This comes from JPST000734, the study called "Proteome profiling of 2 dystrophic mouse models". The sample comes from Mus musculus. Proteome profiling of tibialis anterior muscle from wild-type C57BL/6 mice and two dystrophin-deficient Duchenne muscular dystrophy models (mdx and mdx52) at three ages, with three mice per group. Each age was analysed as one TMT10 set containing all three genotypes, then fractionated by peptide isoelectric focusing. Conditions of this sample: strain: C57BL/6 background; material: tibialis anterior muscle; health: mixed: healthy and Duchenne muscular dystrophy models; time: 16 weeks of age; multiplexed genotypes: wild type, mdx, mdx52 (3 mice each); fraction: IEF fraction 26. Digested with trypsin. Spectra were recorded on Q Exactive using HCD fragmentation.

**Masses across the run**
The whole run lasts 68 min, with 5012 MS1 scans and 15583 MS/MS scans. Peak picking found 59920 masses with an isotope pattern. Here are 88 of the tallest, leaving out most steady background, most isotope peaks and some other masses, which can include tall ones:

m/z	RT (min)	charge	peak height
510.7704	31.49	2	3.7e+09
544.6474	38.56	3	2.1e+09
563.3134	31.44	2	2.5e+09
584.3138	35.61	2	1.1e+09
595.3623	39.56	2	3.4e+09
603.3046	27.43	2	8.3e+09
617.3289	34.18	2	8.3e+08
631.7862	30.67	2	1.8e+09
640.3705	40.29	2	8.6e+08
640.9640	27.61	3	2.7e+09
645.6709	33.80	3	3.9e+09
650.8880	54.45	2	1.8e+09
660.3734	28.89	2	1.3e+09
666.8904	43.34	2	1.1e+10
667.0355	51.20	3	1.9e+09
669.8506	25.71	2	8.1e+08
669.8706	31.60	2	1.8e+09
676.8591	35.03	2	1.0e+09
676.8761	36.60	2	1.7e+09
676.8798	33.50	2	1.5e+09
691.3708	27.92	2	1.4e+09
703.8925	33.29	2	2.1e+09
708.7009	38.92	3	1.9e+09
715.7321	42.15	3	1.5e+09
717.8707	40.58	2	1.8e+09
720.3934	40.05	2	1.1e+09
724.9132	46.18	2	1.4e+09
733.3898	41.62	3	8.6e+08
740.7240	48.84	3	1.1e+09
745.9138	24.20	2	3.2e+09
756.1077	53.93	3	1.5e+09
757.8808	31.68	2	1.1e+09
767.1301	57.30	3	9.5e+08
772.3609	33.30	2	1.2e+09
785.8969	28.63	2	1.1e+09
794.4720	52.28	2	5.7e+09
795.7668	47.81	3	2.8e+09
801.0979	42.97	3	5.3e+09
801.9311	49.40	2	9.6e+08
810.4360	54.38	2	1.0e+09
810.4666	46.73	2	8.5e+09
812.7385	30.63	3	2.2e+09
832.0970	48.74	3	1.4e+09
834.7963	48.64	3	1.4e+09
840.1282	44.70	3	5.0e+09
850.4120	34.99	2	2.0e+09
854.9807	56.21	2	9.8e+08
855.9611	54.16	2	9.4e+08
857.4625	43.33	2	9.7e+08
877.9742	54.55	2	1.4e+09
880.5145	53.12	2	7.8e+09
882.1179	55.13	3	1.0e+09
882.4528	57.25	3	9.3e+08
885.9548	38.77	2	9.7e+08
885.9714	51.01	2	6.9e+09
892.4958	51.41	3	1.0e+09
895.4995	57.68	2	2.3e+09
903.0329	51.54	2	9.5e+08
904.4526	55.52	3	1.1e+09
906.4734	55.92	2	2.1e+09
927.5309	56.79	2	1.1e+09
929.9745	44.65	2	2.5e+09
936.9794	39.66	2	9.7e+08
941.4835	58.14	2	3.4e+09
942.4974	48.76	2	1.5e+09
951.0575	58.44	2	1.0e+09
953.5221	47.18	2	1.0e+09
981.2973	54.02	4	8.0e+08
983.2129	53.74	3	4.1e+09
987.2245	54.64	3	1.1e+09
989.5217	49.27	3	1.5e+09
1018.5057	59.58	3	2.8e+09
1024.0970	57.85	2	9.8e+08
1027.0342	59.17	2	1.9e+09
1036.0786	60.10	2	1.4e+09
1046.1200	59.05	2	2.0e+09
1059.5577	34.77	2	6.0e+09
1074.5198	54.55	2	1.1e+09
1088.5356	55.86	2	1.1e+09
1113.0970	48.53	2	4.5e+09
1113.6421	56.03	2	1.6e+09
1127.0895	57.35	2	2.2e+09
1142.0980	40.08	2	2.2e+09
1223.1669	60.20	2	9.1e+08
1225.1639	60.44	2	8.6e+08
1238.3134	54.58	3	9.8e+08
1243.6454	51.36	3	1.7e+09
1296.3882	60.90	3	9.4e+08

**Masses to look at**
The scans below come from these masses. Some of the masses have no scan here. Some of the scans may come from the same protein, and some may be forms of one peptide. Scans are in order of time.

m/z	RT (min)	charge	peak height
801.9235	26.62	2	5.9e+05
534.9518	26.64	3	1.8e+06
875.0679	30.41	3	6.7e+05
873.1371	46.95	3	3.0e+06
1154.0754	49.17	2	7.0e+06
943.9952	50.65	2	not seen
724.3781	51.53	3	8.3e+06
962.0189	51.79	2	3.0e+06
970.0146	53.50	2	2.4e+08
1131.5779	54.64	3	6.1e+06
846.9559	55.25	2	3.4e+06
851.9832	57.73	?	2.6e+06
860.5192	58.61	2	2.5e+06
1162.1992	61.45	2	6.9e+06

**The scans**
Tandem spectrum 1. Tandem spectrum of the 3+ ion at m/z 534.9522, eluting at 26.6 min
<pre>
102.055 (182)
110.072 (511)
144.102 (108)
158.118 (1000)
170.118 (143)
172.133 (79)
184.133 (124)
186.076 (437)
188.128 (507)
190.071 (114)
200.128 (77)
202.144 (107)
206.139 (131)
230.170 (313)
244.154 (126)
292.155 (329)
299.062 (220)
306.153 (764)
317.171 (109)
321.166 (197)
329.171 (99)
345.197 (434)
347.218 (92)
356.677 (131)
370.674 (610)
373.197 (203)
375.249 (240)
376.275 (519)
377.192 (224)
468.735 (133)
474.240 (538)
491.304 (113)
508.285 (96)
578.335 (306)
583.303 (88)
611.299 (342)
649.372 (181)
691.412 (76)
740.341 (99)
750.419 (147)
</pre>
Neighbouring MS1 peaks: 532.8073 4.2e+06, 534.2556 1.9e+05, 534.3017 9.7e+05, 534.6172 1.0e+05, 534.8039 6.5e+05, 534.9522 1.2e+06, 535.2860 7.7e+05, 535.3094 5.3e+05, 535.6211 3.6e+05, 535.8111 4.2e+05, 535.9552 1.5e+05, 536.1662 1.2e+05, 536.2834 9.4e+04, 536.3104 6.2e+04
Peptide candidates: {"[+229.1629]-N[+0.9840]EHELTASDK[+229.1629]": "almost certain"}
Assigned peaks: b(3)++ = 306.153 | b(4)++ = 370.674 | b(2)+ = 474.240 | y(1)+ = 376.275 | H immonium = 110.072 | b(1)+ = 345.197 | b(3)+ = 611.299 | cleaved tag = 230.170 | y(3)+ = 578.335 | E immonium = 102.055 | y(4)+ = 649.372 | y(5)+ = 750.419 | b(6)-H2O++ = 468.735 | y(2)+ = 491.304 | b(4)+ = 740.341 | a(3)+ = 583.303

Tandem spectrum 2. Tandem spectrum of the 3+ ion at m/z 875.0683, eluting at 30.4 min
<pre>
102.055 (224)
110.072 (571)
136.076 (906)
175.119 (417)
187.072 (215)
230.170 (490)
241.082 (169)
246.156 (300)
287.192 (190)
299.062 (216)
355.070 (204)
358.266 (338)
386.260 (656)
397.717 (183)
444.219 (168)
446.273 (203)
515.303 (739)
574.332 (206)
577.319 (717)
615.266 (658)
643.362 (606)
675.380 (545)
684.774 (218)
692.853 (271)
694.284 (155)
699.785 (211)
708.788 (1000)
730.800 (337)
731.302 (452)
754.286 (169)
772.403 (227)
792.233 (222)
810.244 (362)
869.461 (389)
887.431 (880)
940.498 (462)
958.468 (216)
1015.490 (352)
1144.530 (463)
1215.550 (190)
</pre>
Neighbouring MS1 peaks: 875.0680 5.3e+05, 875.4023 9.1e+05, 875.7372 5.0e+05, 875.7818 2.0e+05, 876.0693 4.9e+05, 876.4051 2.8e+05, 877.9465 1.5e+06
Peptide candidates: {"[+229.1629]-GVEQEDAGEYTC[+57.0215]DAGHTQSIAR": "almost certain"}
Assigned peaks: Y immonium = 136.076 | b(6)+ = 887.431 | b(3)+ = 515.303 | b(2)+ = 386.260 | b(4)+ = 643.362 | H immonium = 110.072 | y(6)+ = 675.380 | cleaved tag = 230.170 | b(9)+ = 1144.530 | y(9)+ = 940.498 | y(1)+ = 175.119 | y(8)+ = 869.461 | b(8)+ = 1015.490 | a(2)+ = 358.266 | y(2)+ = 246.156 | b(5)+ = 772.403 | E immonium = 102.055 | b(7)+ = 958.468 | int. DA = 187.072 | y(5)+ = 574.332 | y(4)+ = 446.273 | y(11)+ = 1215.550 | b(1)+ = 287.192 | y(7)-H2O++ = 397.717

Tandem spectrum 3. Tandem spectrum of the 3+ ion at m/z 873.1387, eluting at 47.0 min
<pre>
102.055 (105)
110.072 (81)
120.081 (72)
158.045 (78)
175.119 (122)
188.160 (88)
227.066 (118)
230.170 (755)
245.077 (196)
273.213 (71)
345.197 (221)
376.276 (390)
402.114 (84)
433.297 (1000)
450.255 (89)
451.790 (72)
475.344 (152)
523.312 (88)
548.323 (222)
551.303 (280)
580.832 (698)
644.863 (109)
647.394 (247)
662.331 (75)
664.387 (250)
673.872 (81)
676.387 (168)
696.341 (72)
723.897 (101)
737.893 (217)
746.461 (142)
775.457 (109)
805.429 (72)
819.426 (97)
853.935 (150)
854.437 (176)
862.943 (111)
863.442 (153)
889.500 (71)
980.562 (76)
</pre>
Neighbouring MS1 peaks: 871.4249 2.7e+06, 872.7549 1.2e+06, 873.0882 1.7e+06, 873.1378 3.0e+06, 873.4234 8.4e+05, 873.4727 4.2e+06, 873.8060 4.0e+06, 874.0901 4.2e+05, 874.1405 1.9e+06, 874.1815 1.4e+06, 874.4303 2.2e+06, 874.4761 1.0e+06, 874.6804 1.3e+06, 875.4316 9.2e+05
Peptide candidates: {"[+229.1629]-DVTK[+229.1629]E[+14.0157]DQGEYSFVVDGK[+229.1629]": "more likely than not", "[+229.1629]-DVTK[+229.1629]ED[+14.0157]QGEYSFVVDGK[+229.1629]": "less likely"}
The peaks do not settle the modification site.
Assigned peaks for the leading candidate: y(2)+ = 433.297 | cleaved tag = 230.170 | b(6)++ = 580.832 | y(1)+ = 376.276 | y(4)+ = 647.394 | y(3)+ = 548.323 | b(1)+ = 345.197 | b(9)++ = 737.893 | b(11)-H2O++ iso1 = 854.437 | b(11)++ iso1 = 863.442 | b(11)-H2O++ = 853.935 | y(5)+ = 746.461 | b(11)++ = 862.943 | b(7)++ = 644.863 | E immonium = 102.055 | b(10)++ = 819.426 | y(7)+ = 980.562 | b(4)++ = 451.790 | F immonium = 120.081

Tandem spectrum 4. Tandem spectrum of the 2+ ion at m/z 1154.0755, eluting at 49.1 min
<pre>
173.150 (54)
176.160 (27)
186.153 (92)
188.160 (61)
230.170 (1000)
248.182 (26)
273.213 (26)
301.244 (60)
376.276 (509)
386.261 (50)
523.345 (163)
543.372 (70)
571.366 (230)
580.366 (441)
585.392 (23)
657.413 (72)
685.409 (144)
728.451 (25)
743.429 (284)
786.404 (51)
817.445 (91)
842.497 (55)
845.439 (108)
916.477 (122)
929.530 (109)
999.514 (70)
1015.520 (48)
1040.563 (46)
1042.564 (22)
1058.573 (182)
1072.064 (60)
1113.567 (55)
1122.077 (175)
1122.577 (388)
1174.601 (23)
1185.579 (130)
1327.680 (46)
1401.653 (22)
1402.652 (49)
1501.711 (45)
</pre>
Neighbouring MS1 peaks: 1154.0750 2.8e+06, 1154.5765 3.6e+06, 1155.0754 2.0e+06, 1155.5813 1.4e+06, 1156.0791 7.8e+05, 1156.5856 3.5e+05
Peptide candidates: {"[+229.1629]-IK[+100.0160]NC[+57.0215]AM[+15.9949]ADESVYGFK[+229.1629]": "highly likely"}
Assigned peaks: cleaved tag = 230.170 | y(1)+ = 376.276 | y(3)+ = 580.366 | prec-CH4SO++ iso1 = 1122.577 | y(4)+ = 743.429 | b(2)+ = 571.366 | y(7)+ = 1058.573 | prec-CH4SO++ = 1122.077 | y(2)+ = 523.345 | b(3)+ = 685.409 | b(8)-CH4SO+ = 1185.579 | b(5)+ = 916.477 | y(6)+ = 929.530 | b(4)+ = 845.439 | a(4)+ = 817.445 | a(3)+ = 657.413 | a(2)+ = 543.372 | b(6)-CH4SO+ = 999.514 | y(5)+ = 842.497 | y(10)-CH4SO+ = 1327.680 | y(7)-H2O+ = 1040.563 | b(10)-CH4SO+ = 1401.653

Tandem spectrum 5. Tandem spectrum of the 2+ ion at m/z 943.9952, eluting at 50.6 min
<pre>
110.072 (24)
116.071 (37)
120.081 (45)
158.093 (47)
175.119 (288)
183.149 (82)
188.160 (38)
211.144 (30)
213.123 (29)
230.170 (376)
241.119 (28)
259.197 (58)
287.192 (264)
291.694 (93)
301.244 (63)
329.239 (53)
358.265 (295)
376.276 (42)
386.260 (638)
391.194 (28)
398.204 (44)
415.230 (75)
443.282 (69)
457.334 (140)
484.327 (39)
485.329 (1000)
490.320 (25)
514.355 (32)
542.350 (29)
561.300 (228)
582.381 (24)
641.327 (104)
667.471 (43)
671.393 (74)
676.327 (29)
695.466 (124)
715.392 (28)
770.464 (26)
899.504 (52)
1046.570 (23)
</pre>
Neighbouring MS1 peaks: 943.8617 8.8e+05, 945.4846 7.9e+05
Peptide candidates: {"[+229.1629]-VNVEVEFAEPEPE[+14.0157]R": "highly likely"}
Assigned peaks: cleaved tag = 230.170 | y(1)+ = 175.119 | y(5)+ = 641.327 | y(3)+ = 415.230 | b(4)+ = 671.393 | b(2)+ = 443.282 | a(1)+ = 301.244 | b(1)+ = 329.239 | b(6)+ = 899.504 | y(1)-NH3+ = 158.093 | F immonium = 120.081 | y(3)-NH3+ = 398.204 | a(3)+ = 514.355 | b(3)+ = 542.350 | b(5)+ = 770.464 | b(7)+ = 1046.570

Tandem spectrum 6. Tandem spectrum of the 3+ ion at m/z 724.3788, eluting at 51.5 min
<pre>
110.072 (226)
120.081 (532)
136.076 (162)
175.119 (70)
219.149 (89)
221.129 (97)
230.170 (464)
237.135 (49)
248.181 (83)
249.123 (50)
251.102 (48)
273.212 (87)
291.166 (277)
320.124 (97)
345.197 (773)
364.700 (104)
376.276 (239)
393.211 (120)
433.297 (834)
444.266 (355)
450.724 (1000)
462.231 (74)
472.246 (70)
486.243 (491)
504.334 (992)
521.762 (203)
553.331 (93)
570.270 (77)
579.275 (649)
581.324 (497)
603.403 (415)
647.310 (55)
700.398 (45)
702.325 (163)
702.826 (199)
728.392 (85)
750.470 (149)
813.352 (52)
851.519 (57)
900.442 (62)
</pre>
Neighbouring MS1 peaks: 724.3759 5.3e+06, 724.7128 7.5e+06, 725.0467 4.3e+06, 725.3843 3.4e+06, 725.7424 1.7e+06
Peptide candidates: {"[+229.1629]-N[+0.9840]VHFGDAADYTFVAGK[+229.1629]": "almost certain"}
Assigned peaks: b(6)++ = 450.724 | y(3)+ = 504.334 | y(2)+ = 433.297 | b(1)+ = 345.197 | b(9)++ = 579.275 | F immonium = 120.081 | b(3)+ = 581.324 | b(7)++ = 486.243 | cleaved tag = 230.170 | y(4)+ = 603.403 | b(2)+ = 444.266 | b(3)++ = 291.166 | y(1)+ = 376.276 | H immonium = 110.072 | b(8)++ = 521.762 | b(11)-H2O++ iso1 = 702.826 | b(11)-H2O++ = 702.325 | Y immonium = 136.076 | y(5)+ = 750.470 | b(5)++ = 393.211 | b(4)++ = 364.700 | int. TF-CO = 221.129 | int. FGD = 320.124 | a(3)+ = 553.331 | b(4)+ = 728.392 | b(9)-H2O++ = 570.270 | b(6)+ = 900.442 | y(6)+ = 851.519 | int. TF = 249.123 | int. VH = 237.135 | a(4)+ = 700.398

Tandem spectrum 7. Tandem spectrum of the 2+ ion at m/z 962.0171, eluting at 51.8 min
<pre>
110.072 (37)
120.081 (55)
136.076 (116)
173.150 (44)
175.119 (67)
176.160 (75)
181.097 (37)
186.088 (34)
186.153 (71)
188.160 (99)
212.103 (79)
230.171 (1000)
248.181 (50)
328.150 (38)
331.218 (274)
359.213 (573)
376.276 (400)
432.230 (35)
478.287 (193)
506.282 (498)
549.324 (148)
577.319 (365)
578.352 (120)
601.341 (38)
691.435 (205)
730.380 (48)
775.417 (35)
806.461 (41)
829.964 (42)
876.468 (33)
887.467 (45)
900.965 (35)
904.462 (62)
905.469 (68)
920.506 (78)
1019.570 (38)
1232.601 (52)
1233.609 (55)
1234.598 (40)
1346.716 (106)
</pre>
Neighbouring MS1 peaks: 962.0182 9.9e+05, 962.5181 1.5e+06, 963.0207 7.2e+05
Peptide candidates: {"[+229.1629]-EFAPTEVNDIW[+15.9949]K[+229.1629]": "highly likely"}
Assigned peaks: cleaved tag = 230.171 | b(1)+ = 359.213 | b(2)+ = 506.282 | y(1)+ = 376.276 | b(3)+ = 577.319 | a(1)+ = 331.218 | y(3)+ = 691.435 | a(2)+ = 478.287 | a(3)+ = 549.324 | y(2)+ = 578.352 | y(9)+ = 1346.716 | y(5)+ = 920.506 | b(6)+ iso1 = 905.469 | b(6)+ = 904.462 | b(9)+ iso1 = 1233.609 | F immonium = 120.081 | b(9)+ = 1232.601 | y(4)+ = 806.461 | y(6)+ = 1019.570 | int. PTE = 328.150 | b(5)+ = 775.417 | a(6)+ = 876.468

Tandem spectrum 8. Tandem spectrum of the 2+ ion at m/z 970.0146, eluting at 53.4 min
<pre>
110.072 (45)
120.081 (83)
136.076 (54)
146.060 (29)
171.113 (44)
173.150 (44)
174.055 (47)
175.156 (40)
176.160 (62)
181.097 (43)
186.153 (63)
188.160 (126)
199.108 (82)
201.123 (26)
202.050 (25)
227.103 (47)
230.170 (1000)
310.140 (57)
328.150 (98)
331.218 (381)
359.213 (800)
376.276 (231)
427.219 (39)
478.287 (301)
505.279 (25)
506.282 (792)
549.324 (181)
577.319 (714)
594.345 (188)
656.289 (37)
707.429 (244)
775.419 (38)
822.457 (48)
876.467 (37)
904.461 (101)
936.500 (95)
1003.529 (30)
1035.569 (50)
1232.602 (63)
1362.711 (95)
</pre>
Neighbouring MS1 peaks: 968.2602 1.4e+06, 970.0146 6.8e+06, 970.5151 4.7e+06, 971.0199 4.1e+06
Relative to scan 7, the neutral mass is about 15.99 Da heavier. The peaks in common include scan 7's b(1)+, b(2)+, b(3)+, b(5)+, b(6)+, b(9)+ and y(1)+. Shifted by that mass: scan 7's y(2)+ to 594.345, y(3)+ to 707.429, y(4)+ to 822.457, y(5)+ to 936.500, y(6)+ to 1035.569.
Peptide candidates: {"[+229.1629]-EFAPTEVNDIW[+31.9898]K[+229.1629]": "highly likely"}
Assigned peaks: cleaved tag = 230.170 | b(1)+ = 359.213 | b(2)+ = 506.282 | b(3)+ = 577.319 | a(1)+ = 331.218 | a(2)+ = 478.287 | y(3)+ = 707.429 | y(1)+ = 376.276 | y(2)+ = 594.345 | a(3)+ = 549.324 | b(6)+ = 904.461 | int. PTE = 328.150 | y(9)+ = 1362.711 | y(5)+ = 936.500 | F immonium = 120.081 | int. PT = 199.108 | b(9)+ = 1232.602 | int. PTE-H2O = 310.140 | y(6)+ = 1035.569 | y(4)+ = 822.457 | int. PT-CO = 171.113 | int. PT-H2O = 181.097 | int. PTEV = 427.219 | b(5)+ = 775.419 | a(6)+ = 876.467 | int. PTEVND = 656.289 | b(7)+ = 1003.529

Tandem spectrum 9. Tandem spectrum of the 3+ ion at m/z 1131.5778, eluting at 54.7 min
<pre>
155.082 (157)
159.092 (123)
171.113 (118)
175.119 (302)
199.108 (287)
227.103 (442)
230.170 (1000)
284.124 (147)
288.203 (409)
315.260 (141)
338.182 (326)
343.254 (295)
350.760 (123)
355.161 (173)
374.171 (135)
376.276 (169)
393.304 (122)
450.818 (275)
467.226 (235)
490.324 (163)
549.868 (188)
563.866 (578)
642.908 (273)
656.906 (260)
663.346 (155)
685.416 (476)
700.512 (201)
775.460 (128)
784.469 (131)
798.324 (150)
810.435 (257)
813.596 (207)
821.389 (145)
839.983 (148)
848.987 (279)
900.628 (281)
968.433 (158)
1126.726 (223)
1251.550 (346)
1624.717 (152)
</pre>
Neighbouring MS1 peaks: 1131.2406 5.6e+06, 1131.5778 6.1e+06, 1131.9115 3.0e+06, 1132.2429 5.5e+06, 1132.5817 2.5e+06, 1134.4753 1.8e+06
Peptide candidates: {"[+229.1629]-LK[+229.1629]LSPEWGPTEAPEFPGEAVSEDEYR picked at isotope +1": "almost certain"}
Assigned peaks: cleaved tag = 230.170 | b(6)++ = 563.866 | b(8)++ = 685.416 | int. PE = 227.103 | y(11)+ = 1251.550 | y(2)+ = 338.182 | y(1)+ = 175.119 | b(1)+ = 343.254 | int. PT = 199.108 | b(4)+ = 900.628 | b(11)++ = 848.987 | b(4)++ = 450.818 | b(7)++ = 656.906 | y(3)+ = 467.226 | b(6)+ = 1126.726 | b(3)+ = 813.596 | b(2)+ = 700.512 | int. PGEA = 355.161 | y(8)+ = 968.433 | int. GP = 155.082 | y(14)+ = 1624.717 | y(6)+ = 798.324 | b(11)-H2O++ = 839.983 | int. PGE = 284.124 | a(1)+ = 315.260 | int. PEF = 374.171 | b(10)++ = 784.469 | b(10)-H2O++ = 775.460 | b(2)++ = 350.760 | W immonium = 159.092 | int. AV = 171.113

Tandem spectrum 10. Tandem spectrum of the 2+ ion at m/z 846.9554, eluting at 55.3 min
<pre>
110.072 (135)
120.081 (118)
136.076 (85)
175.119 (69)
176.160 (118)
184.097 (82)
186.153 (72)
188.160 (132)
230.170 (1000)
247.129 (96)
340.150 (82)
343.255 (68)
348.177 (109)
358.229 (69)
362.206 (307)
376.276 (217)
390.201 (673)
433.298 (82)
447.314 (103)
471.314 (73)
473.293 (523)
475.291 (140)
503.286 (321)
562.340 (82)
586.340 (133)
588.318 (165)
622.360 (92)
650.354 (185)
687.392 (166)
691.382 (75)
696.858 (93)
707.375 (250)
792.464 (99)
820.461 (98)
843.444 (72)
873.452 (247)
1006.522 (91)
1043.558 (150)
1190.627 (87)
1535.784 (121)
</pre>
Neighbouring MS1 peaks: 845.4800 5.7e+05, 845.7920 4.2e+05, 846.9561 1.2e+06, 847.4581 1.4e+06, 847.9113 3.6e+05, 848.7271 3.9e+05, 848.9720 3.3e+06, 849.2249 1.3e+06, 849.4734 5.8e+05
Peptide candidates: {"[+229.1629]-C[+57.0215]LFGLGEVDD[-18.0106]K[+229.1629]": "highly likely"}
Assigned peaks: cleaved tag = 230.170 | b(1)+ = 390.201 | y(2)+ = 473.293 | b(2)+ = 503.286 | a(1)+ = 362.206 | b(4)+ = 707.375 | y(6)+ = 873.452 | y(1)+ = 376.276 | b(3)+ = 650.354 | y(4)+ = 687.392 | y(3)+ = 588.318 | y(8)+ = 1043.558 | a(2)+ = 475.291 | F immonium = 120.081 | a(5)+ = 792.464 | b(5)+ = 820.461 | a(3)+ = 622.360 | b(7)+ = 1006.522 | y(9)+ = 1190.627

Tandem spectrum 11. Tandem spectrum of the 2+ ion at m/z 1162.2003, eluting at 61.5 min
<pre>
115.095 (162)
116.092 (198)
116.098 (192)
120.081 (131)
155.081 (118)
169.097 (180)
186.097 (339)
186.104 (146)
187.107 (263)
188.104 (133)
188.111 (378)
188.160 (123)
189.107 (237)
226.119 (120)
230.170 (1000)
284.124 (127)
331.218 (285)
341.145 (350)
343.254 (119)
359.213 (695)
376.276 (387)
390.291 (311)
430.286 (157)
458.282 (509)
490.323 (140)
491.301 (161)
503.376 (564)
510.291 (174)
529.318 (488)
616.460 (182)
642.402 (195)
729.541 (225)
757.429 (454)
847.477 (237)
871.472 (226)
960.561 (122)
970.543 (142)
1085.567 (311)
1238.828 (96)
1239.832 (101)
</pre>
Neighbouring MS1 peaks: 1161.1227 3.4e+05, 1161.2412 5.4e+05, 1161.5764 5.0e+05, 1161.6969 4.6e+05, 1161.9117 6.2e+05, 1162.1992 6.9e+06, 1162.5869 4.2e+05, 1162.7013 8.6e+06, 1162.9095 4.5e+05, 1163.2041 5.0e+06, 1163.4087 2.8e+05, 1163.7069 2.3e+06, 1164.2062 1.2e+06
Peptide candidates: no reliable match

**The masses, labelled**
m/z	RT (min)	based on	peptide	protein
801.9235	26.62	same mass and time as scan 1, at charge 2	[+229.1629]-N[+0.9840]EHELTASDK[+229.1629]	Ttn
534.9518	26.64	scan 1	[+229.1629]-N[+0.9840]EHELTASDK[+229.1629]	Ttn
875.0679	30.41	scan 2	[+229.1629]-GVEQEDAGEYTC[+57.0215]DAGHTQSIAR	Obscn
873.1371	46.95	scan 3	[+229.1629]-DVTK[+229.1629]E[+14.0157]DQGEYSFVVDGK[+229.1629] (site uncertain)	Ttn
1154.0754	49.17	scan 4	[+229.1629]-IK[+100.0160]NC[+57.0215]AM[+15.9949]ADESVYGFK[+229.1629]	Ttn
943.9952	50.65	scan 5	[+229.1629]-VNVEVEFAEPEPE[+14.0157]R	Ttn
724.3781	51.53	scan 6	[+229.1629]-N[+0.9840]VHFGDAADYTFVAGK[+229.1629]	Ttn
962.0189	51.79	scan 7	[+229.1629]-EFAPTEVNDIW[+15.9949]K[+229.1629]	Klhl41
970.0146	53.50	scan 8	[+229.1629]-EFAPTEVNDIW[+31.9898]K[+229.1629]	Klhl41
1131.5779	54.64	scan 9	[+229.1629]-LK[+229.1629]LSPEWGPTEAPEFPGEAVSEDEYR picked at isotope +1	Obscn
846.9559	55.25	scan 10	[+229.1629]-C[+57.0215]LFGLGEVDD[-18.0106]K[+229.1629]	Klhl41
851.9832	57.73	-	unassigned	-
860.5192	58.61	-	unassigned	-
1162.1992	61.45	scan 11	unassigned	-

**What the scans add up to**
- Scans 1, 3, 4, 5 and 6: 5 peptides of Titin (Ttn, A2ASS6). These scans cover residues 1651-1664, 2333-2349, 2772-2786, 3035-3050 and 6348-6357 of its 35213 residues.
- Scans 2 and 9: 2 peptides of Obscurin (Obscn, A2AAJ9). These scans cover residues 4984-5005 and 6615-6640 of its 8886 residues.
- Scans 7, 8 and 10: 2 peptides of Kelch-like protein 41 (Klhl41, A2AUC9). These scans cover residues 389-399 and 559-570 of its 606 residues.